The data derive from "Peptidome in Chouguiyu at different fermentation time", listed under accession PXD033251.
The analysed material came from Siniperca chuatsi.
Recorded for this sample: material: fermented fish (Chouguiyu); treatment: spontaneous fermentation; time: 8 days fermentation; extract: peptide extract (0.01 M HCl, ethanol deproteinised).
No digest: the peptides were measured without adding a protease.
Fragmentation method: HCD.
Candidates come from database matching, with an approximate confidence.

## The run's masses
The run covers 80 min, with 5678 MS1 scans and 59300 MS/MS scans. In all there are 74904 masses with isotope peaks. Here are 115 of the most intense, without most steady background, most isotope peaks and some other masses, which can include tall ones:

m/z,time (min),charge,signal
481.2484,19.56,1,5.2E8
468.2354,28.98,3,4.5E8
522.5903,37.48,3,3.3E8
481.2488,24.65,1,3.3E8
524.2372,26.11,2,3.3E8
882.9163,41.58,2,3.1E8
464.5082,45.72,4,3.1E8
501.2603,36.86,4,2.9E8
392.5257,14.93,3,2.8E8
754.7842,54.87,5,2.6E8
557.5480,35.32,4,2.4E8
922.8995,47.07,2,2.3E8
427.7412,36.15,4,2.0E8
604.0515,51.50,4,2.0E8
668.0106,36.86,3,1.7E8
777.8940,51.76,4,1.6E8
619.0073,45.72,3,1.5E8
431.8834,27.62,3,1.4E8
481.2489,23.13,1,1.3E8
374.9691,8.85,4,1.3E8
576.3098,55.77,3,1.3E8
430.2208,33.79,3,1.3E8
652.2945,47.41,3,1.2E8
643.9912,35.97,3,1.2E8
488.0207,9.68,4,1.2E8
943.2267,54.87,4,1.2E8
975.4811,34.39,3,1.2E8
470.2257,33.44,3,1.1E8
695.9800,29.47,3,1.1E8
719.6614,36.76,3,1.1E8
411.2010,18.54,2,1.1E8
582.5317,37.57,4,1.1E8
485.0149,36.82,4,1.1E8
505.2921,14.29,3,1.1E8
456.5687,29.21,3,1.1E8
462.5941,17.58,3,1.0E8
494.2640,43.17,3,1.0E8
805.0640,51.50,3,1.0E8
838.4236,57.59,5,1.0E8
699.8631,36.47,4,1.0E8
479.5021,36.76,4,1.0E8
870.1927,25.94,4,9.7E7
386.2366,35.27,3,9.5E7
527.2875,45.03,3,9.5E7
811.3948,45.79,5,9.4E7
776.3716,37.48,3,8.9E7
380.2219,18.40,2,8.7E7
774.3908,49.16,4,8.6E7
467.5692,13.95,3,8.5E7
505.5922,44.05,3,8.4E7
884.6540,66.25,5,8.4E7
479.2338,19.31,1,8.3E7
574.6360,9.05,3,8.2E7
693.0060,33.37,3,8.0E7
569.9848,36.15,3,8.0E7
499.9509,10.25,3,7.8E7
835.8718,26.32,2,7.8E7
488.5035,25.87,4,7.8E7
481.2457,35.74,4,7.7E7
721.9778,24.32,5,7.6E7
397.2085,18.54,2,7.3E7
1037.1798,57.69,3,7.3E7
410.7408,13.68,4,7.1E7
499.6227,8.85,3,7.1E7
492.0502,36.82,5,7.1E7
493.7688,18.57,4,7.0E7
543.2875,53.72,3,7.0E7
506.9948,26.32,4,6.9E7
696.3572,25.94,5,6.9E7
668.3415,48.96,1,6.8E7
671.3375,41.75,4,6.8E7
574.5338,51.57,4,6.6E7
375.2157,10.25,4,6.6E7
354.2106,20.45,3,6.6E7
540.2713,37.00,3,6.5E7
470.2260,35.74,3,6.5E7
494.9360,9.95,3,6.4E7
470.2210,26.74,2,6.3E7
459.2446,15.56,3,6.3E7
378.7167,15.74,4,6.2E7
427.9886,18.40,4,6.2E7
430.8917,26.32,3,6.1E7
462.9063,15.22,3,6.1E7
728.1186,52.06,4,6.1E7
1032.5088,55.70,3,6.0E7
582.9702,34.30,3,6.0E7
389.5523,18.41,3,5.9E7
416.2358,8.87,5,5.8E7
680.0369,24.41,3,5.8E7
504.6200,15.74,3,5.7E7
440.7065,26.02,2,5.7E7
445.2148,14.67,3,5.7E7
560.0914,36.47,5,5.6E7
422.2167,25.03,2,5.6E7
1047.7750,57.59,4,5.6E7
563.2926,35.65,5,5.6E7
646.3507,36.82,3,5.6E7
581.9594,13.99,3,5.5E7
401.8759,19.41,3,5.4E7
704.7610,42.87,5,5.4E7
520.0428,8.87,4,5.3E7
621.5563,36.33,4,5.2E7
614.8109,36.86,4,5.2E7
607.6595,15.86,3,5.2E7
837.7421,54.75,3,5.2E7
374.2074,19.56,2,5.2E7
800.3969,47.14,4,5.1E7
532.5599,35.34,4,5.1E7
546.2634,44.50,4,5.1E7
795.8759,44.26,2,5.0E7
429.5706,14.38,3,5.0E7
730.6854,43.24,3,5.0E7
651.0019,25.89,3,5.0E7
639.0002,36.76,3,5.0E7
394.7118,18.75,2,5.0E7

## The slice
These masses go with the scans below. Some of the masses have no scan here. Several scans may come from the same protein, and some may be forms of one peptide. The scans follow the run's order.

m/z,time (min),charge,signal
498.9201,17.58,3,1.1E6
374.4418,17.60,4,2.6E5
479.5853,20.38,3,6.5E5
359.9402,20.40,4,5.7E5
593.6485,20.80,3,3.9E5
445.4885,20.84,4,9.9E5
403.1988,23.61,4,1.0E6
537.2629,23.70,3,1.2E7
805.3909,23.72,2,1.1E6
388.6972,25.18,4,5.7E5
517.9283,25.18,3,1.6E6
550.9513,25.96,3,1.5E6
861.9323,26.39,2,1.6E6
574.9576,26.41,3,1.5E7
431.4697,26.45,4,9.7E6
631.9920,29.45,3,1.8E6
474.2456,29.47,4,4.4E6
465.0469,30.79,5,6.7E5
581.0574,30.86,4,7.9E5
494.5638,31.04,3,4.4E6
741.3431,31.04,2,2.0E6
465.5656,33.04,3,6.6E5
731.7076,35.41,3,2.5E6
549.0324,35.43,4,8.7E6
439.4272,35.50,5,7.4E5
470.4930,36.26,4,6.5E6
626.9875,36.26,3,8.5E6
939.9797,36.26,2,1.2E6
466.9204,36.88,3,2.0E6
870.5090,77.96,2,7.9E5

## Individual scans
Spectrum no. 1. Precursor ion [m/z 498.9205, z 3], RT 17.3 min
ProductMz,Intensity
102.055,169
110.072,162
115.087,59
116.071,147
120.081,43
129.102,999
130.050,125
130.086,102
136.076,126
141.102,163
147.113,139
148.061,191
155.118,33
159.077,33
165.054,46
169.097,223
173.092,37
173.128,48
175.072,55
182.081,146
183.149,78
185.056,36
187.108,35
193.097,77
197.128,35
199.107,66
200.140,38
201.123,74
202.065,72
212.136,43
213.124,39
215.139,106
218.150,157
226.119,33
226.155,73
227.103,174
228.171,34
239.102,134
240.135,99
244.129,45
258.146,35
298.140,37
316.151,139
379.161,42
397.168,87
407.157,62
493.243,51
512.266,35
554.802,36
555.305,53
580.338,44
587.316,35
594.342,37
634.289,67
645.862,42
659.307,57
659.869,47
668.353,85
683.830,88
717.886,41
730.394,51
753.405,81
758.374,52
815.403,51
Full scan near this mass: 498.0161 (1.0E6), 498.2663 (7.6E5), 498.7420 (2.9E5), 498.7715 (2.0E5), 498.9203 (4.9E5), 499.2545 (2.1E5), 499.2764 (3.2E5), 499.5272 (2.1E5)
Labelled peaks: 147.113 [y1 +K], 218.150 [y2 +A], 634.289 [y10^2], 683.830 [y11^2 +V], 228.171 [b2 +KV], 129.102 [y1-H2O], 130.086 [y1-NH3], 200.140 [y2-H2O], 201.123 [y2-NH3], 493.243 [precursor-NH3^3], 102.055 [E immonium], 136.076 [Y immonium]
Sequences that fit:
  KVDEERYDLEAK (0.90)

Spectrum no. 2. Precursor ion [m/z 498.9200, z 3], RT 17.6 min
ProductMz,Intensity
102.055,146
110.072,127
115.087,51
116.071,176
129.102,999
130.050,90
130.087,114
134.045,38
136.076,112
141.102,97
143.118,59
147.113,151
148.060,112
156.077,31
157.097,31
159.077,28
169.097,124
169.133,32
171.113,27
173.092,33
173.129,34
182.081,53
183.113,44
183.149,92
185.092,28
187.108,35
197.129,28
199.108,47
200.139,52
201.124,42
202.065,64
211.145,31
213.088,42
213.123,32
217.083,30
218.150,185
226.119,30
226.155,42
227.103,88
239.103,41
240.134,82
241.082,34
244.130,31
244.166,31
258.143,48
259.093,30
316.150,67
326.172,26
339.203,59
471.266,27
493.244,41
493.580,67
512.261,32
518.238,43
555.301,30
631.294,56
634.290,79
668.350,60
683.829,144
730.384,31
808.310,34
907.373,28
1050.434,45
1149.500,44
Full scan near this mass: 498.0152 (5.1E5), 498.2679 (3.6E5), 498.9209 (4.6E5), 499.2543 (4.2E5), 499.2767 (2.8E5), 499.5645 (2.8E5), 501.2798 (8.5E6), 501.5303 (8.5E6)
The same precursor as scan 1 and at about the same time. Shared peaks include that scan's y1, y2, y10^2 and y11^2.
Labelled peaks: 147.113 [y1 +K], 218.150 [y2 +A], 512.261 [y8^2], 634.290 [y10^2 +DE], 683.829 [y11^2 +V], 518.238 [b8^2], 129.102 [y1-H2O], 130.087 [y1-NH3], 200.139 [y2-H2O], 201.124 [y2-NH3], 211.145 [b2-NH3], 326.172 [b3-NH3], 493.244 [precursor-NH3^3], 102.055 [E immonium], 136.076 [Y immonium], 493.580 [precursor-NH3^3 isotope]
Sequences that fit:
  KVDEERYDLEAK (0.99)

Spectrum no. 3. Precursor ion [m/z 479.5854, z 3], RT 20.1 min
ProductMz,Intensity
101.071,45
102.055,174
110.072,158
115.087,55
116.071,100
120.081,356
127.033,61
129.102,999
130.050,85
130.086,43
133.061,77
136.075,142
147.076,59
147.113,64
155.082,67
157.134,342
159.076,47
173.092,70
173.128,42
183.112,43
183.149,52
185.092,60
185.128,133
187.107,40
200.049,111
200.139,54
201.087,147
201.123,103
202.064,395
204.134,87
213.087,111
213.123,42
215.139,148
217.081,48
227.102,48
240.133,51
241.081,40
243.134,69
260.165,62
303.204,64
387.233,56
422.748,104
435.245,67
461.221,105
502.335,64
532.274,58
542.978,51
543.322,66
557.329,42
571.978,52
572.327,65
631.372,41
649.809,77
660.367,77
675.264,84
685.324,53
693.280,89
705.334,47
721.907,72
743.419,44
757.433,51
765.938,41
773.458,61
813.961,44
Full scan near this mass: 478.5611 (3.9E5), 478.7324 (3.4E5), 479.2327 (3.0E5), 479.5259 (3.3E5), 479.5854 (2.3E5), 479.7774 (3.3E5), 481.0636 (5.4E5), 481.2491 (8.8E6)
Labelled peaks: 147.113 [y1 +K], 204.134 [y2 +G], 303.204 [y3 +V], 502.335 [y5 +AK], 631.372 [y6 +E], 693.280 [b5], 129.102 [y1-H2O], 130.086 [y1-NH3], 187.107 [y2-NH3], 241.081 [b2-H2O], 675.264 [b5-H2O], 102.055 [a1], 136.075 [Y immonium]
Sequences that fit:
  EERYDLEAKVGK (0.90)

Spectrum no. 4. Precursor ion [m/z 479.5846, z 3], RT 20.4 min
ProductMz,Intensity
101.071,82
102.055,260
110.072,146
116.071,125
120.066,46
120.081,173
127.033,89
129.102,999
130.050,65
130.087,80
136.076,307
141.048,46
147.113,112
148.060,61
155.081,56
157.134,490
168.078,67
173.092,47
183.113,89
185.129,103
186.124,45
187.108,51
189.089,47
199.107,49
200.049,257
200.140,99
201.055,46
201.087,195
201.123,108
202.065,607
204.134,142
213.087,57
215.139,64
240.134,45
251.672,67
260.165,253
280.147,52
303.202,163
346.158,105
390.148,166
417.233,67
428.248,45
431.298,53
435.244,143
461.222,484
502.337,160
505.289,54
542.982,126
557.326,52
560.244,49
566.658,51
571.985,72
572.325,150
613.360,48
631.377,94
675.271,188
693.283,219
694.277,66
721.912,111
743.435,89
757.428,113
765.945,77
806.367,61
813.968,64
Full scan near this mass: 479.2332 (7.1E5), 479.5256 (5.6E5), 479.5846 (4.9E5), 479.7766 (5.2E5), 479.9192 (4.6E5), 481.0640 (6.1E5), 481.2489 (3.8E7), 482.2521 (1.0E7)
Same precursor as scan 3 and at about the same time. Shared peaks include that scan's b5, y1, y2, y3, y5 and y6.
Labelled peaks: 147.113 [y1 +K], 204.134 [y2 +G], 303.202 [y3 +V], 431.298 [y4 +K], 502.337 [y5 +A], 251.672 [y5^2], 631.377 [y6 +E], 693.283 [b5], 806.367 [b6 +L], 129.102 [y1-H2O], 130.087 [y1-NH3], 186.124 [y2-H2O], 187.108 [y2-NH3], 560.244 [b4-H2O], 675.271 [b5-H2O], 102.055 [a1], 428.248 [int. EAKV], 136.076 [Y immonium]
Sequences that fit:
  EERYDLEAKVGK (0.99)

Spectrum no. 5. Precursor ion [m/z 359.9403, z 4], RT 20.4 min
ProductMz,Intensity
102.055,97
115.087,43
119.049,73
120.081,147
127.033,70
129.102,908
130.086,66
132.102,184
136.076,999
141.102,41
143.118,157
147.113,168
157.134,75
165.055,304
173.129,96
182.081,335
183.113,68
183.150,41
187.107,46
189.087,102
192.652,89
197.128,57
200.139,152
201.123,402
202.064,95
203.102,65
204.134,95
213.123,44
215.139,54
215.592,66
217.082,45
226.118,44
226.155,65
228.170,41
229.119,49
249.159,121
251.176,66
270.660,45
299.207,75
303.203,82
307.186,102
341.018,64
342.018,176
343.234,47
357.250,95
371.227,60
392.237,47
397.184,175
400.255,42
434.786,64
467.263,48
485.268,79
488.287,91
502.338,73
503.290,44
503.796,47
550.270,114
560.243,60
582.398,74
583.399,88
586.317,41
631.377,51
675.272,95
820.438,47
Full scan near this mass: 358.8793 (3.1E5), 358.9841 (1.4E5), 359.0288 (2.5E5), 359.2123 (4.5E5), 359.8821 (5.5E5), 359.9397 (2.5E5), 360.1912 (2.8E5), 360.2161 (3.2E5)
The same neutral mass as scan 4, in a different charge state and at about the same time. Shared peaks include scan 4's y1, y2, y3, y5 and y6.
Labelled peaks: 147.113 [y1 +K], 204.134 [y2 +G], 303.203 [y3 +V], 502.338 [y5 +AK], 631.377 [y6 +E], 129.102 [y1-H2O], 130.086 [y1-NH3], 187.107 [y2-NH3], 307.186 [y6-H2O^2], 397.184 [b3-H2O], 560.243 [b4-H2O], 675.272 [b5-H2O], 102.055 [a1], 299.207 [int. AKV], 136.076 [Y immonium]
Sequences that fit:
  EERYDLEAKVGK (0.90)

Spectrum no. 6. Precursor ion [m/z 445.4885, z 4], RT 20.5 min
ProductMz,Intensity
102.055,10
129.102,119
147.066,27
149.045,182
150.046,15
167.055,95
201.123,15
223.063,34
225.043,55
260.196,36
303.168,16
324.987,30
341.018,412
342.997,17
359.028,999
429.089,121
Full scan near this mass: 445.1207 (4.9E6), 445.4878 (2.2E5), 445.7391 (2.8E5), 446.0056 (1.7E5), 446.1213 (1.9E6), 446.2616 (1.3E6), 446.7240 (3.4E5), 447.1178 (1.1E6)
Labelled peaks: 129.102 [y1-H2O], 102.055 [E immonium]
Sequences that fit:
  KVDEERYDLEAKVGK (0.60)

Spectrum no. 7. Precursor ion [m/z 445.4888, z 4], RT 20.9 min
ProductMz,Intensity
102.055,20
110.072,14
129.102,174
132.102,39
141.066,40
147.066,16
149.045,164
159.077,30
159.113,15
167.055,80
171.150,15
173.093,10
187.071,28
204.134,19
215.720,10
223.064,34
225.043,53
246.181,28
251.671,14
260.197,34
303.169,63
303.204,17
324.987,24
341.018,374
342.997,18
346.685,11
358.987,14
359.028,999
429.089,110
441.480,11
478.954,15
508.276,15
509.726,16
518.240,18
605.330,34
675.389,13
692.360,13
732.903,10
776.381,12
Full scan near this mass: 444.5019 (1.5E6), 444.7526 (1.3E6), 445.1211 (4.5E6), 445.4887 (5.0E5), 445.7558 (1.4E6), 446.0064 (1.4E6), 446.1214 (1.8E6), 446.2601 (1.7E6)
Against scan 4, this peptide measures about 342.19 Da heavier. Shared peaks include scan 4's y2, y3 and y5^2.
Labelled peaks: 204.134 [y2 +GK], 303.204 [y3 +V], 251.671 [y5^2 +AK], 776.381 [y13^2], 518.240 [b8^2], 129.102 [y1-H2O], 509.726 [b8-NH3^2], 102.055 [E immonium]
Sequences that fit:
  KVDEERYDLEAKVGK (0.90)

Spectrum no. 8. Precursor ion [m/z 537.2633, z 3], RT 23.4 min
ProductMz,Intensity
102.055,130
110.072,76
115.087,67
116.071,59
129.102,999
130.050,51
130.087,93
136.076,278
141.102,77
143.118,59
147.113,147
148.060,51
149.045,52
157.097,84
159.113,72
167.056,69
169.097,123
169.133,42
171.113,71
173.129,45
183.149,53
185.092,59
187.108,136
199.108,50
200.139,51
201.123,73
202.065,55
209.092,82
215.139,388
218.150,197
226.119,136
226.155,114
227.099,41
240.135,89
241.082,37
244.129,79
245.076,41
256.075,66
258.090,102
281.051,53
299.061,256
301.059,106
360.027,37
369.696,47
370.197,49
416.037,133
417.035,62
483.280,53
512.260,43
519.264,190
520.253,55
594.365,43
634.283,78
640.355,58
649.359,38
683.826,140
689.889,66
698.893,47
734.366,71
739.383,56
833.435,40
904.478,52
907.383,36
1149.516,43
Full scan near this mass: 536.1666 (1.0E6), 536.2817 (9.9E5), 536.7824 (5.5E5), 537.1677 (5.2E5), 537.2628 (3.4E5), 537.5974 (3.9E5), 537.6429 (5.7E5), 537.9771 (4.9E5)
Against scan 1, the neutral mass is about 115.03 Da heavier. Shared peaks include that scan's y1, y2 and y11^2.
Labelled peaks: 147.113 [y1 +K], 218.150 [y2 +A], 512.260 [y8^2], 683.826 [y11^2 +VDE], 244.129 [b2 +DK], 129.102 [y1-H2O], 130.087 [y1-NH3], 200.139 [y2-H2O], 201.123 [y2-NH3], 226.119 [b2-H2O], 227.099 [b2-NH3], 102.055 [E immonium], 136.076 [Y immonium]
Sequences that fit:
  DKVDEERYDLEAK (0.90)

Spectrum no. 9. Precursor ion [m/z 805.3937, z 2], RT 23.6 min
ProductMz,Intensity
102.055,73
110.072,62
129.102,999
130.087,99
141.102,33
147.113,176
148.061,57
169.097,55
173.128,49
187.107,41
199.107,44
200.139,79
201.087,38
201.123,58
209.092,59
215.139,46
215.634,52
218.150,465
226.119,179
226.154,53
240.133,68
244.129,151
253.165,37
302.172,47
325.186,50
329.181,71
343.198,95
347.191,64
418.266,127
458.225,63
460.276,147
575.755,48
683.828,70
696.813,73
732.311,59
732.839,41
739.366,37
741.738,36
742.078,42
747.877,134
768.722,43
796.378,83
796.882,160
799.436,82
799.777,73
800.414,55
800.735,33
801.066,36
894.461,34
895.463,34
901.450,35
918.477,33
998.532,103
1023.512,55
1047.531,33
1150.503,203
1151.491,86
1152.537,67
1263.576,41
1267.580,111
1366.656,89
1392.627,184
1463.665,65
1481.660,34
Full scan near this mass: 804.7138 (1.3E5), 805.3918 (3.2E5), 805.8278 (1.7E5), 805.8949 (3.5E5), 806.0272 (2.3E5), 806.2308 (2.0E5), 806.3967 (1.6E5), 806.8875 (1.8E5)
Same neutral mass as scan 8, in a different charge state and at about the same time. The peaks in common include that scan's b2, y1, y2 and y11^2.
Labelled peaks: 147.113 [y1 +K], 218.150 [y2 +A], 347.191 [y3 +E], 460.276 [y4 +L], 894.461 [y7 +RYD], 1023.512 [y8 +E], 1267.580 [y10 +DE], 1366.656 [y11 +V], 683.828 [y11^2], 747.877 [y12^2 +K], 244.129 [b2 +DK], 343.198 [b3 +V], 458.225 [b4 +D], 1150.503 [b9], 575.755 [b9^2], 1263.576 [b10 +L], 1392.627 [b11 +E], 696.813 [b11^2], 1463.665 [b12 +A], 129.102 [y1-H2O], 130.087 [y1-NH3], 200.139 [y2-H2O], 201.123 [y2-NH3], 329.181 [y3-H2O], 739.366 [y12-NH3^2], 226.119 [b2-H2O], 325.186 [b3-H2O], 796.378 [precursor-H2O^2], 796.882 [precursor-NH3^2], 201.087 [int. EA], 102.055 [E immonium], 895.463 [y7 isotope]
Sequences that fit:
  DKVDEERYDLEAK (0.99)

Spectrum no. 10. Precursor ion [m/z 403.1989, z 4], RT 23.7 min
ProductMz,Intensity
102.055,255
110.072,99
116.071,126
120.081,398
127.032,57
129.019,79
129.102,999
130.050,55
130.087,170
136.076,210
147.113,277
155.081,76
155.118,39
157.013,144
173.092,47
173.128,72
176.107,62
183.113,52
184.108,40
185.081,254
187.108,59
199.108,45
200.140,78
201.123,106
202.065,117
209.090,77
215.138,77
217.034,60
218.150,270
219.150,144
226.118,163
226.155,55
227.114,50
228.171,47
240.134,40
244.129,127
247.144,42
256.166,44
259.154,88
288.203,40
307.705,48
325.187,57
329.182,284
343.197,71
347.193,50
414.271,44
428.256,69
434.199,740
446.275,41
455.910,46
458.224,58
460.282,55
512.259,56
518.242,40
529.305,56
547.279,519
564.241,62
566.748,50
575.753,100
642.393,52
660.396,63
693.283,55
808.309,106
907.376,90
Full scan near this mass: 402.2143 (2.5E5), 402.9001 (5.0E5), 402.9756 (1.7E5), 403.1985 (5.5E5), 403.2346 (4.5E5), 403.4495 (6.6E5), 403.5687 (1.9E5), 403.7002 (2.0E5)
Same neutral mass as scan 8, in a different charge state and at about the same time. Shared peaks include that scan's b2, y1, y2 and y8^2.
Labelled peaks: 147.113 [y1 +K], 218.150 [y2 +A], 347.193 [y3 +E], 512.259 [y8^2], 244.129 [b2 +DK], 343.197 [b3 +V], 458.224 [b4 +D], 518.242 [b8^2], 575.753 [b9^2 +D], 129.102 [y1-H2O], 130.087 [y1-NH3], 200.140 [y2-H2O], 201.123 [y2-NH3], 329.182 [y3-H2O], 226.118 [b2-H2O], 325.187 [b3-H2O], 566.748 [b9-H2O^2], 564.241 [int. ERYD], 102.055 [E immonium], 136.076 [Y immonium]
Sequences that fit:
  DKVDEERYDLEAK (0.99)

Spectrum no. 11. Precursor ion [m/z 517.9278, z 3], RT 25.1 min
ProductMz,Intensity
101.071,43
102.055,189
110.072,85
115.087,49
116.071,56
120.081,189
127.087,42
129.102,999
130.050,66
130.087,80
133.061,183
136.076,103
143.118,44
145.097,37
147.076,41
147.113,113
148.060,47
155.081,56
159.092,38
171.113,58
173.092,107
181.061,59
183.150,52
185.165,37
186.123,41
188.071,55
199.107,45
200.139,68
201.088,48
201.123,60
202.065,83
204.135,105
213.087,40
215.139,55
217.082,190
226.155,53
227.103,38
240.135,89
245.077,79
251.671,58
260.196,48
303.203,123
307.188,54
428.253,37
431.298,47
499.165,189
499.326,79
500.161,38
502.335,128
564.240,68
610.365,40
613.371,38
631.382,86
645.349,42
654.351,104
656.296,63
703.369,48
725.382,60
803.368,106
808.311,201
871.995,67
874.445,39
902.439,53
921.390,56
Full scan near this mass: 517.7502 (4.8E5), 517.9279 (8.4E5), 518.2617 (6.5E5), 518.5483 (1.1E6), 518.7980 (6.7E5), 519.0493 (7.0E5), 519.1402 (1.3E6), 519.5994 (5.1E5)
Relative to scan 3, this peptide measures about 115.03 Da heavier. The peaks in common include scan 3's y1, y2, y3, y5 and y6. Moved by the same mass: scan 3's b5 to 808.311 (b6 here).
Labelled peaks: 147.113 [y1 +K], 204.135 [y2 +G], 303.203 [y3 +V], 431.298 [y4 +K], 502.335 [y5 +A], 251.671 [y5^2], 631.382 [y6 +E], 654.351 [y11^2], 245.077 [b2 +DE], 808.311 [b6], 921.390 [b7 +L], 129.102 [y1-H2O], 130.087 [y1-NH3], 186.123 [y2-H2O], 613.371 [y6-H2O], 307.188 [y6-H2O^2], 645.349 [y11-H2O^2], 217.082 [a2], 428.253 [int. EAKV], 564.240 [int. ERYD], 102.055 [E immonium], 136.076 [Y immonium]
Sequences that fit:
  DEERYDLEAKVGK (0.99)

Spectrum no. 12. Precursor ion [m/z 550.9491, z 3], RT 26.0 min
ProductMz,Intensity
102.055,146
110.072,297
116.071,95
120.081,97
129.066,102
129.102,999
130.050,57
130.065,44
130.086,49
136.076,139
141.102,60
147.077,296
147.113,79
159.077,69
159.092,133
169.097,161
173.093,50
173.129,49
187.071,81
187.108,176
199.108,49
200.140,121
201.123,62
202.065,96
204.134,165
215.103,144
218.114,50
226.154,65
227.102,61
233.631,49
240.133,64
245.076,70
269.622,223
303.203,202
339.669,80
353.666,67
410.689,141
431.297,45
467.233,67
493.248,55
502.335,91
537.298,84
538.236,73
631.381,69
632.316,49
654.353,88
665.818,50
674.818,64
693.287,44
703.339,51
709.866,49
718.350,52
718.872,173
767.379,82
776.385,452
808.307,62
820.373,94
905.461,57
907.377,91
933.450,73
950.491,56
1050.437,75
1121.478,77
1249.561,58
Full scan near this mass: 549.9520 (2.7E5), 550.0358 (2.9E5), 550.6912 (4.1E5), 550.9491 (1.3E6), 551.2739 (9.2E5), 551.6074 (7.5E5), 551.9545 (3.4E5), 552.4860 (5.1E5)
Against scan 11, this peptide measures about 99.06 Da heavier. Recurring here: that scan's y1, y2, y3, y4, y5, y6 and y11^2. Shifted by that mass: that scan's b6 to 907.377 (b7 here).
Labelled peaks: 147.113 [y1 +K], 204.134 [y2 +G], 303.203 [y3 +V], 431.297 [y4 +K], 502.335 [y5 +A], 631.381 [y6 +E], 654.353 [y11^2], 718.872 [y12^2 +E], 776.385 [y13^2 +D], 215.103 [b2 +VD], 907.377 [b7], 674.818 [b11^2], 129.102 [y1-H2O], 130.086 [y1-NH3], 709.866 [y12-H2O^2], 767.379 [y13-H2O^2], 665.818 [b11-H2O^2], 187.108 [a2], 102.055 [E immonium], 136.076 [Y immonium]
Sequences that fit:
  VDEERYDLEAKVGK (0.99)

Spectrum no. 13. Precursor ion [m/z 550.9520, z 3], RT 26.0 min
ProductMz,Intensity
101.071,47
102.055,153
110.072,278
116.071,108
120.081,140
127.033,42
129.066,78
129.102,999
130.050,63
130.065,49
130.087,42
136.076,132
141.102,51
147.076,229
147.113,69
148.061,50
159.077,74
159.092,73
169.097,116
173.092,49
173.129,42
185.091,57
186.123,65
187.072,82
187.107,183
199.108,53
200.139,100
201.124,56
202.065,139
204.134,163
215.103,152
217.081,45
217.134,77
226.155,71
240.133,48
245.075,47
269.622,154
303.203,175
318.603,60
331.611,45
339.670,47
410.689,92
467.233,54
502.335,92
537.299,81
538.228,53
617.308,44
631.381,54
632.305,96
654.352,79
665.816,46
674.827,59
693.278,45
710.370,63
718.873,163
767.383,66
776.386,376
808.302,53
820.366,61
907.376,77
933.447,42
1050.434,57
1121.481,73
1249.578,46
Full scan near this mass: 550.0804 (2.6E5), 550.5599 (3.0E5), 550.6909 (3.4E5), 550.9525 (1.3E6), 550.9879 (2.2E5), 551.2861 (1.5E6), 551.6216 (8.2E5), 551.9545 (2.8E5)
Same precursor as scan 12 and at about the same time. Recurring here: that scan's y1, y2, y3, y5, y6, y11^2, y12^2 and y13^2.
Labelled peaks: 147.113 [y1 +K], 204.134 [y2 +G], 303.203 [y3 +V], 502.335 [y5 +AK], 631.381 [y6 +E], 654.352 [y11^2], 718.873 [y12^2 +E], 776.386 [y13^2 +D], 215.103 [b2 +VD], 907.376 [b7], 674.827 [b11^2], 129.102 [y1-H2O], 130.087 [y1-NH3], 186.123 [y2-H2O], 767.383 [y13-H2O^2], 665.816 [b11-H2O^2], 187.107 [a2], 102.055 [E immonium], 136.076 [Y immonium]
Sequences that fit:
  VDEERYDLEAKVGK (0.99)

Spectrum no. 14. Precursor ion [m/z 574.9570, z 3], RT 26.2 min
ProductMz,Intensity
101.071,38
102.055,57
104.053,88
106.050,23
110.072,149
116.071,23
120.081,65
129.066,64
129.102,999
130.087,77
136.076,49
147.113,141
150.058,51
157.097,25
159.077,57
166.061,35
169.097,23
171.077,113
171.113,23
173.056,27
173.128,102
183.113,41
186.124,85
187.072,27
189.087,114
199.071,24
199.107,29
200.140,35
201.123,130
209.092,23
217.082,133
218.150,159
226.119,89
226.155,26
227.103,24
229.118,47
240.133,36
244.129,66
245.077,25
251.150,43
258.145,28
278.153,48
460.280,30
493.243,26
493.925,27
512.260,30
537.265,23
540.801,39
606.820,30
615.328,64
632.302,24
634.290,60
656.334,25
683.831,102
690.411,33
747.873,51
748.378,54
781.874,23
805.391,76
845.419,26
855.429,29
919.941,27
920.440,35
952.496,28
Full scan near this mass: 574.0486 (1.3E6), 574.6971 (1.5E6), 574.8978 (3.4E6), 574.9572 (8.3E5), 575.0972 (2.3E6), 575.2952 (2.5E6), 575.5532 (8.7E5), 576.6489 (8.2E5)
Compared with scan 9, the neutral mass is about 113.08 Da heavier. The peaks in common include that scan's y1, y2, y4, y11^2 and y12^2. Moved by the same mass, divided by the ion's charge: that scan's b9^2 to 632.302 (b10^2 here).
Labelled peaks: 147.113 [y1 +K], 218.150 [y2 +A], 460.280 [y4 +LE], 512.260 [y8^2], 634.290 [y10^2 +DE], 683.831 [y11^2 +V], 747.873 [y12^2 +K], 805.391 [y13^2 +D], 537.265 [y13^3], 229.118 [b2 +ID], 493.243 [b8^2], 632.302 [b10^2 +YD], 129.102 [y1-H2O], 130.087 [y1-NH3], 200.140 [y2-H2O], 201.123 [a2], 102.055 [E immonium], 136.076 [Y immonium], 748.378 [y12^2 isotope]
Sequences that fit:
  IDKVDEERYDLEAK (0.99)

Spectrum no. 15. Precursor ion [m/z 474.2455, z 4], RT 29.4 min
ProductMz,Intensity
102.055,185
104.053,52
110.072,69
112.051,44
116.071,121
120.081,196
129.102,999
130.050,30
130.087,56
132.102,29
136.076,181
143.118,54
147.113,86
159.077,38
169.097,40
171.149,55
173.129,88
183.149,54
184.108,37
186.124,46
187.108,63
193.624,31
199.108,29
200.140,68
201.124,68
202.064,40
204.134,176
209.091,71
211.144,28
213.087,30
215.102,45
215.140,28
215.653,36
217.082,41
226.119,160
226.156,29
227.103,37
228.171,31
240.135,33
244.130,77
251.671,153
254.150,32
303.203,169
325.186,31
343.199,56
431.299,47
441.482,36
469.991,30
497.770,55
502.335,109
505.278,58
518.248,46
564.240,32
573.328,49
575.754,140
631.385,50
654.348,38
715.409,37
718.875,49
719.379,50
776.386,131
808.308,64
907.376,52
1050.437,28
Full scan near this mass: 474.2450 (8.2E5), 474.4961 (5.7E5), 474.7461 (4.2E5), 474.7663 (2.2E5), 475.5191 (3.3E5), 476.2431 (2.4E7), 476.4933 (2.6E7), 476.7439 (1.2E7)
Compared with scan 7, this peptide measures about 115.03 Da heavier. Recurring here: that scan's y2, y3, y5^2 and y13^2. Moved by the same mass, divided by the ion's charge: scan 7's b8^2 to 575.754 (b9^2 here).
Labelled peaks: 147.113 [y1 +K], 204.134 [y2 +G], 303.203 [y3 +V], 431.299 [y4 +K], 502.335 [y5 +A], 251.671 [y5^2], 631.385 [y6 +E], 654.348 [y11^2], 718.875 [y12^2 +E], 776.386 [y13^2 +D], 244.130 [b2 +DK], 343.199 [b3 +V], 518.248 [b8^2], 575.754 [b9^2 +D], 129.102 [y1-H2O], 130.087 [y1-NH3], 186.124 [y2-H2O], 187.108 [y2-NH3], 226.119 [b2-H2O], 227.103 [b2-NH3], 325.186 [b3-H2O], 469.991 [precursor-NH3^4], 564.240 [int. ERYD], 102.055 [E immonium], 136.076 [Y immonium], 719.379 [y12^2 isotope]
Sequences that fit:
  DKVDEERYDLEAKVGK (0.99)

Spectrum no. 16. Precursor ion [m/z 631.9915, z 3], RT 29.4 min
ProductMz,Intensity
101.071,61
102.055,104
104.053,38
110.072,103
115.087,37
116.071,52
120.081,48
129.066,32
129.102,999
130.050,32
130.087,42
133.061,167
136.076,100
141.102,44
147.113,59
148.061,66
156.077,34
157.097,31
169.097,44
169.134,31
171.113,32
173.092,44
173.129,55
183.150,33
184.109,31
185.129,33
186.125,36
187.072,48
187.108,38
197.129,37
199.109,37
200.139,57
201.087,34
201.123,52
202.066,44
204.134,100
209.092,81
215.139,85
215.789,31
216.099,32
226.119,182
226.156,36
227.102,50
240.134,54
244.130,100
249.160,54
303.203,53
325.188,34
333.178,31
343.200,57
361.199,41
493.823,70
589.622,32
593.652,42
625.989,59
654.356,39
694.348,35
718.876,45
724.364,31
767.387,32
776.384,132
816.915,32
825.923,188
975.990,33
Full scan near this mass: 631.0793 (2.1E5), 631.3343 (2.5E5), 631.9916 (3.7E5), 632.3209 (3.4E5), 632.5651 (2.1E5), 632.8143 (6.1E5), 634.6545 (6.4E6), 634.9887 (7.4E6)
Same neutral mass as scan 15, in a different charge state and at about the same time. Shared peaks include that scan's b2, b3, y1, y2, y3, y11^2, y12^2 and y13^2.
Labelled peaks: 147.113 [y1 +K], 204.134 [y2 +G], 303.203 [y3 +V], 654.356 [y11^2], 718.876 [y12^2 +E], 776.384 [y13^2 +D], 825.923 [y14^2 +V], 593.652 [y15^3 +K], 244.130 [b2 +DK], 343.200 [b3 +V], 129.102 [y1-H2O], 130.087 [y1-NH3], 186.125 [y2-H2O], 187.108 [y2-NH3], 767.387 [y13-H2O^2], 816.915 [y14-H2O^2], 226.119 [b2-H2O], 227.102 [b2-NH3], 325.188 [b3-H2O], 625.989 [precursor-H2O^3], 102.055 [E immonium], 136.076 [Y immonium]
Sequences that fit:
  DKVDEERYDLEAKVGK (0.90)

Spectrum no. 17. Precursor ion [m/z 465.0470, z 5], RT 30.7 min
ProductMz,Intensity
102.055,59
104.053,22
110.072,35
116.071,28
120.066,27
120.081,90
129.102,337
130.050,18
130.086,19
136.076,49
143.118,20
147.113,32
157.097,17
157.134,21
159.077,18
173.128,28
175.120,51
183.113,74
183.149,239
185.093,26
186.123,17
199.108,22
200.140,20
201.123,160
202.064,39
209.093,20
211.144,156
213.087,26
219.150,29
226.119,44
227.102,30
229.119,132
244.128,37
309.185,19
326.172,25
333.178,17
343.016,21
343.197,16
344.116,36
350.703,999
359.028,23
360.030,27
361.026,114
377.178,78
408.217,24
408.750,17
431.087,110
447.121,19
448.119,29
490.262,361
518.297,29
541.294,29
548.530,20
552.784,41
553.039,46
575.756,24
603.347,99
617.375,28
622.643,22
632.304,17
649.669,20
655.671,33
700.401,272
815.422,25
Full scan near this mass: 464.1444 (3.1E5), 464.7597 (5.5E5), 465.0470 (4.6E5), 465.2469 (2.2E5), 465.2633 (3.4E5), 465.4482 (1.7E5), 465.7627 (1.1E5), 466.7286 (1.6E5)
Compared with scan 14, the neutral mass is about 598.35 Da heavier. The peaks in common include scan 14's b2, b10^2 and y1.
Labelled peaks: 147.113 [y1 +K], 333.178 [y3 +AD], 518.297 [y5 +GK], 309.185 [y6^2 +V], 408.750 [y8^2 +AK], 541.294 [y14^3], 622.643 [y16^3 +DE], 655.671 [y17^3 +V], 229.119 [b2 +ID], 632.304 [b10^2], 129.102 [y1-H2O], 130.086 [y1-NH3], 244.128 [y2-H2O], 201.123 [a2], 102.055 [E immonium], 136.076 [Y immonium]
Sequences that fit:
  IDKVDEERYDLEAKVGKADK (0.90)

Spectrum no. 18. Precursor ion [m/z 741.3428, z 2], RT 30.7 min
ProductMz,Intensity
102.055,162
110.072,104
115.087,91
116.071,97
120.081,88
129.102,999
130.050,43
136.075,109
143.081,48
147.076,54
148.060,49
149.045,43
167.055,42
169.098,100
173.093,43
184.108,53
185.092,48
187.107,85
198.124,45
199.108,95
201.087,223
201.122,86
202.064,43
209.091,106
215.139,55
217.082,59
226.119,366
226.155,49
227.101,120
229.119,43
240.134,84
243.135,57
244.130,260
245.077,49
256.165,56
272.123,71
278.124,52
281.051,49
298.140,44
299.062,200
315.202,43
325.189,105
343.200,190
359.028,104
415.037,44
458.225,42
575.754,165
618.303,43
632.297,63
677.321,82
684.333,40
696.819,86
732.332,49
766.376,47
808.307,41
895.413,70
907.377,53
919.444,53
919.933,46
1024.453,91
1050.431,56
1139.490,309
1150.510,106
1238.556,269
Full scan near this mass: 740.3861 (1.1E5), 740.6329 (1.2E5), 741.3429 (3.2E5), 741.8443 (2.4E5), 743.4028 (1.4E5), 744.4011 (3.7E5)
Against scan 10, the neutral mass is about 128.10 Da lighter. The peaks in common include that scan's b2, b3, b4 and b9^2.
Labelled peaks: 766.376 [y6], 895.413 [y7 +E], 1024.453 [y8 +E], 1139.490 [y9 +D], 1238.556 [y10 +V], 244.130 [b2 +DK], 343.200 [b3 +V], 458.225 [b4 +D], 1150.510 [b9], 575.754 [b9^2], 632.297 [b10^2 +L], 696.819 [b11^2 +E], 201.087 [y2-H2O], 226.119 [b2-H2O], 227.101 [b2-NH3], 325.189 [b3-H2O], 315.202 [a3], 732.332 [precursor-H2O^2], 201.122 [int. DL-CO], 215.139 [int. LE-CO], 217.082 [int. DE-CO], 229.119 [int. DL], 243.135 [int. LE], 245.077 [int. DE], 102.055 [E immonium], 136.075 [Y immonium]
Sequences that fit:
  DKVDEERYDLEA (0.99)

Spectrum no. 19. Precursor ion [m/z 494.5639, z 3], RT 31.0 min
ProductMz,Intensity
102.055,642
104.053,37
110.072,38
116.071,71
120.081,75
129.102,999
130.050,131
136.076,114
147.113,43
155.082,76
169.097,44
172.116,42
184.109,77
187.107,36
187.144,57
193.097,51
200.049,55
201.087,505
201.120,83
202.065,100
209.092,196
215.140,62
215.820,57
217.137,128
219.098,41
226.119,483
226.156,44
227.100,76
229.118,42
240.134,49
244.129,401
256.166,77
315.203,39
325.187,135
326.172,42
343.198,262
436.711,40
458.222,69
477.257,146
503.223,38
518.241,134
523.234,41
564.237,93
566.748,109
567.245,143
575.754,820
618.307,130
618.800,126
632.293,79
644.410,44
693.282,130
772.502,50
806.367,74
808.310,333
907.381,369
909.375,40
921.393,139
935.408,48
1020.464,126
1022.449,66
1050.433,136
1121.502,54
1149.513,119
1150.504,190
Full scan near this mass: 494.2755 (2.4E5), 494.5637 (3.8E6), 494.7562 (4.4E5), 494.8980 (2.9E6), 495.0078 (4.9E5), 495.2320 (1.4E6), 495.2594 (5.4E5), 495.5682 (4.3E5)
The same neutral mass as scan 18, at another charge and at about the same time. The peaks in common include that scan's b2, b3, b4, b9, b9^2 and b10^2.
Labelled peaks: 219.098 [y2 +EA], 244.129 [b2 +DK], 343.198 [b3 +V], 458.222 [b4 +D], 436.711 [b7^2 +EER], 518.241 [b8^2 +Y], 1150.504 [b9 +D], 575.754 [b9^2], 632.293 [b10^2 +L], 201.087 [y2-H2O], 226.119 [b2-H2O], 227.100 [b2-NH3], 325.187 [b3-H2O], 326.172 [b3-NH3], 566.748 [b9-H2O^2], 567.245 [b9-NH3^2], 315.203 [a3], 564.237 [int. ERYD], 102.055 [E immonium], 136.076 [Y immonium]
Sequences that fit:
  DKVDEERYDLEA (0.99)

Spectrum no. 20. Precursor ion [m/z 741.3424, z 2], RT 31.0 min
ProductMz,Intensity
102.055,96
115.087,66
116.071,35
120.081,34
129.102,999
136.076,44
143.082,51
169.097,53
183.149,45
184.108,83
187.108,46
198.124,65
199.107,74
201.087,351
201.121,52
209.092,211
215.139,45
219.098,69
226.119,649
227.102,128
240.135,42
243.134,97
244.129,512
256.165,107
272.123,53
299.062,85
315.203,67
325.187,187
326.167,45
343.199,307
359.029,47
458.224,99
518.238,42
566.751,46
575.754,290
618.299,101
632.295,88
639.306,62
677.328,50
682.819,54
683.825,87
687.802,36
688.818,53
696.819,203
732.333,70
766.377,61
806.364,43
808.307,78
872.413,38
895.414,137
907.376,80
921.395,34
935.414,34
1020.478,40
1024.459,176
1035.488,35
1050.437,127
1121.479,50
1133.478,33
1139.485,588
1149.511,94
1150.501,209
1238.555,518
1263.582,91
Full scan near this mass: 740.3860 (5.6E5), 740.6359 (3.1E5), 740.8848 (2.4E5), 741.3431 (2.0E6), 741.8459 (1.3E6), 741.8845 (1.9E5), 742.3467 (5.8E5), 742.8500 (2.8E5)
The same neutral mass as scan 19, in a different charge state and at about the same time. Shared peaks include that scan's b2, b3, b4, b8^2, b9, b9^2, b10^2 and y2.
Labelled peaks: 219.098 [y2 +EA], 766.377 [y6], 895.414 [y7 +E], 1024.459 [y8 +E], 1139.485 [y9 +D], 1238.555 [y10 +V], 683.825 [y11^2 +K], 244.129 [b2 +DK], 343.199 [b3 +V], 458.224 [b4 +D], 872.413 [b7 +EER], 518.238 [b8^2 +Y], 1150.501 [b9 +D], 575.754 [b9^2], 1263.582 [b10 +L], 632.295 [b10^2], 696.819 [b11^2 +E], 201.087 [y2-H2O], 1121.479 [y9-H2O], 226.119 [b2-H2O], 227.102 [b2-NH3], 325.187 [b3-H2O], 326.167 [b3-NH3], 1133.478 [b9-NH3], 566.751 [b9-H2O^2], 315.203 [a3], 732.333 [precursor-H2O^2], 215.139 [int. LE-CO], 243.134 [int. LE], 102.055 [E immonium], 136.076 [Y immonium]
Sequences that fit:
  DKVDEERYDLEA (0.99)

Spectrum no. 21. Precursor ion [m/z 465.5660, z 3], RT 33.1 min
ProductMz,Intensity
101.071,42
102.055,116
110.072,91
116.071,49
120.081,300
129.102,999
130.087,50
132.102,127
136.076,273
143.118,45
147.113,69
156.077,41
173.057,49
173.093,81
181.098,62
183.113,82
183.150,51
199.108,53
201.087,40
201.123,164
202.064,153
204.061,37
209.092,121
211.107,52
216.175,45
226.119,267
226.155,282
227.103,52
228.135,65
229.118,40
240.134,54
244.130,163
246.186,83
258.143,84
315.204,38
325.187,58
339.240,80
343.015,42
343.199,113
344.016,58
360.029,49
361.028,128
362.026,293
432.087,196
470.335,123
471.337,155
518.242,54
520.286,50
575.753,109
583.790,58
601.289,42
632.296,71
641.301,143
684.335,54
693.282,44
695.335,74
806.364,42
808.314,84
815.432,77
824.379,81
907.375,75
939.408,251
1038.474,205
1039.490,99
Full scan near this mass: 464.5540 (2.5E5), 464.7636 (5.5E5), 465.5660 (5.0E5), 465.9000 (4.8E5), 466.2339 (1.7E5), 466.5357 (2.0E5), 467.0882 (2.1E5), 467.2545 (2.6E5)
Compared with scan 14, the neutral mass is about 328.17 Da lighter. Recurring here: that scan's b2 and b10^2. Shifted by that mass, divided by the ion's charge: that scan's y4 to 132.102 (y1 here), y12^2 to 583.790 (y9^2 here), y13^2 to 641.301 (y10^2 here).
Labelled peaks: 132.102 [y1 +L], 695.335 [y5], 824.379 [y6 +E], 939.408 [y7 +D], 1038.474 [y8 +V], 583.790 [y9^2 +K], 641.301 [y10^2 +D], 229.118 [b2 +ID], 632.296 [b10^2], 806.364 [y6-H2O], 211.107 [b2-H2O], 201.123 [a2], 343.199 [int. DKV], 102.055 [E immonium], 136.076 [Y immonium]
Sequences that fit:
  IDKVDEERYDL (0.99)

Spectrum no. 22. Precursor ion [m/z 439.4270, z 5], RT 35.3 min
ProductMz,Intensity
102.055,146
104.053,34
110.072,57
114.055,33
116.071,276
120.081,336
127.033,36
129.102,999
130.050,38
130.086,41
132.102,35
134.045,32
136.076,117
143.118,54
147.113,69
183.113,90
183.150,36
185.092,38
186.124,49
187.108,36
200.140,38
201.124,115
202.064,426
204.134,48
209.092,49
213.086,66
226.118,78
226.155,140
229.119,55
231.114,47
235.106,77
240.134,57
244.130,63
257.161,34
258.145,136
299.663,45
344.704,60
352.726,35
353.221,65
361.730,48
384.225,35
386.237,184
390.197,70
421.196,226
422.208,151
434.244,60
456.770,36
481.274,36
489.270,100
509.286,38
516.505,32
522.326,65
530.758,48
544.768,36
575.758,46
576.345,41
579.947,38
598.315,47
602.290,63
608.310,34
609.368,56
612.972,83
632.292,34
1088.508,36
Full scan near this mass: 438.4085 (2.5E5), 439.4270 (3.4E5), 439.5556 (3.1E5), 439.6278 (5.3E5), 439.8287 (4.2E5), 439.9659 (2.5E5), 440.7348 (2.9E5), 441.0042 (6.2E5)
Compared with scan 17, the neutral mass is about 128.10 Da lighter. Shared peaks include that scan's b2 and b10^2. Moved by the same mass, divided by the ion's charge: that scan's y5 to 390.197 (y4 here), y8^2 to 344.704 (y7^2 here), y16^3 to 579.947 (y15^3 here), y17^3 to 612.972 (y16^3 here).
Labelled peaks: 134.045 [y1 +D], 390.197 [y4 +GKA], 489.270 [y5 +V], 344.704 [y7^2 +AK], 579.947 [y15^3], 612.972 [y16^3 +V], 229.119 [b2 +ID], 632.292 [b10^2], 456.770 [y9-H2O^2], 201.124 [a2], 102.055 [E immonium], 136.076 [Y immonium]
Sequences that fit:
  IDKVDEERYDLEAKVGKAD (0.90)

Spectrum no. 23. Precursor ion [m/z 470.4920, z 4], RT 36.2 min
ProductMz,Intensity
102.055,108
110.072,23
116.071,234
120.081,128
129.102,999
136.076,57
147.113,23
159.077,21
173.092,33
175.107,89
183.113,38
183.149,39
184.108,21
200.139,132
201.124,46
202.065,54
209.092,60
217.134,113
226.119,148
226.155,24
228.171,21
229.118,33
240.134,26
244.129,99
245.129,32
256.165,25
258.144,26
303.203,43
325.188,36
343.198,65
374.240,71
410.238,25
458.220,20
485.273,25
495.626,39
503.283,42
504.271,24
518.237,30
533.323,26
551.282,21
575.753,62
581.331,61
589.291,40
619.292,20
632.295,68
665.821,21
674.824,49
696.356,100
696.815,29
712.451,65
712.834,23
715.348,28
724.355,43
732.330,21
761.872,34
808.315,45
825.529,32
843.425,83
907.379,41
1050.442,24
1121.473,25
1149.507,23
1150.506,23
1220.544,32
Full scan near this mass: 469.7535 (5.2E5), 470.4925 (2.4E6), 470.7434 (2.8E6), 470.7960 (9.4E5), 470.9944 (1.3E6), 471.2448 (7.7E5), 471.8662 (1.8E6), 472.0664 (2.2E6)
Relative to scan 14, this peptide measures about 156.09 Da heavier. The peaks in common include scan 14's b2 and b10^2. Moved by the same mass, divided by the ion's charge: scan 14's y1 to 303.203 (y3 here), y2 to 374.240 (y4 here), y11^2 to 761.872 (y13^2 here), y13^3 to 589.291 (y15^3 here).
Labelled peaks: 175.107 [y2 +VG], 303.203 [y3 +K], 374.240 [y4 +A], 503.283 [y5 +E], 761.872 [y13^2], 589.291 [y15^3 +DK], 229.118 [b2 +ID], 632.295 [b10^2], 485.273 [y5-H2O], 201.124 [a2], 102.055 [E immonium], 136.076 [Y immonium]
Sequences that fit:
  IDKVDEERYDLEAKVG (0.90)

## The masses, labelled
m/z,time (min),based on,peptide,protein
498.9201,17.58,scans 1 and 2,KVDEERYDLEAK,Troponin I (B9VJM2)
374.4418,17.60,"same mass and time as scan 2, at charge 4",KVDEERYDLEAK,Troponin I (B9VJM2)
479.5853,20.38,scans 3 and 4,EERYDLEAKVGK,Troponin I (B9VJM2)
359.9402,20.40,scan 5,EERYDLEAKVGK,Troponin I (B9VJM2)
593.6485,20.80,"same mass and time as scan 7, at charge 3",KVDEERYDLEAKVGK,Troponin I (B9VJM2)
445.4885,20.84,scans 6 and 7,KVDEERYDLEAKVGK,Troponin I (B9VJM2)
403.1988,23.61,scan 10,DKVDEERYDLEAK,Troponin I (B9VJM2)
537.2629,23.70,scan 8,DKVDEERYDLEAK,Troponin I (B9VJM2)
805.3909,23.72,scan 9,DKVDEERYDLEAK,Troponin I (B9VJM2)
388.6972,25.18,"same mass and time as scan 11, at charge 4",DEERYDLEAKVGK,Troponin I (B9VJM2)
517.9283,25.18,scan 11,DEERYDLEAKVGK,Troponin I (B9VJM2)
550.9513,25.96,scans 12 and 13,VDEERYDLEAKVGK,Troponin I (B9VJM2)
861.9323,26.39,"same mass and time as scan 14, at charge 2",IDKVDEERYDLEAK,Troponin I (B9VJM2)
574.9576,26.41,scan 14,IDKVDEERYDLEAK,Troponin I (B9VJM2)
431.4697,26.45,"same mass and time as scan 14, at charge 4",IDKVDEERYDLEAK,Troponin I (B9VJM2)
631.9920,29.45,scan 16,DKVDEERYDLEAKVGK,Troponin I (B9VJM2)
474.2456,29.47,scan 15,DKVDEERYDLEAKVGK,Troponin I (B9VJM2)
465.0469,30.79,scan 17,IDKVDEERYDLEAKVGKADK,Troponin I (B9VJM2)
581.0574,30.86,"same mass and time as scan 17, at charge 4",IDKVDEERYDLEAKVGKADK,Troponin I (B9VJM2)
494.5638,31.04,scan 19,DKVDEERYDLEA,Troponin I (B9VJM2)
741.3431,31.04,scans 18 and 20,DKVDEERYDLEA,Troponin I (B9VJM2)
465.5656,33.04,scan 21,IDKVDEERYDL,Troponin I (B9VJM2)
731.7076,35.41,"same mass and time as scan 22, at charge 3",IDKVDEERYDLEAKVGKAD,Troponin I (B9VJM2)
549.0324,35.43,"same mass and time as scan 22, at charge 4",IDKVDEERYDLEAKVGKAD,Troponin I (B9VJM2)
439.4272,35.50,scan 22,IDKVDEERYDLEAKVGKAD,Troponin I (B9VJM2)
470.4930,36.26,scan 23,IDKVDEERYDLEAKVG,Troponin I (B9VJM2)
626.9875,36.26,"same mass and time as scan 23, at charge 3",IDKVDEERYDLEAKVG,Troponin I (B9VJM2)
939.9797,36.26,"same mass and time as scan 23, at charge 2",IDKVDEERYDLEAKVG,Troponin I (B9VJM2)
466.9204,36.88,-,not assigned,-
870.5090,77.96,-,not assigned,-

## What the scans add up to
- Scans 1, 2, 3, 4, 5, 7, 8, 9, 10, 11, 12, 13, 14, 15, 16, 17, 18, 19, 20, 21, 22 and 23: 13 peptides of Troponin I (B9VJM2, Siniperca chuatsi). These scans cover residues 68-87 of its 171 residues. Scan 6 may belong here too.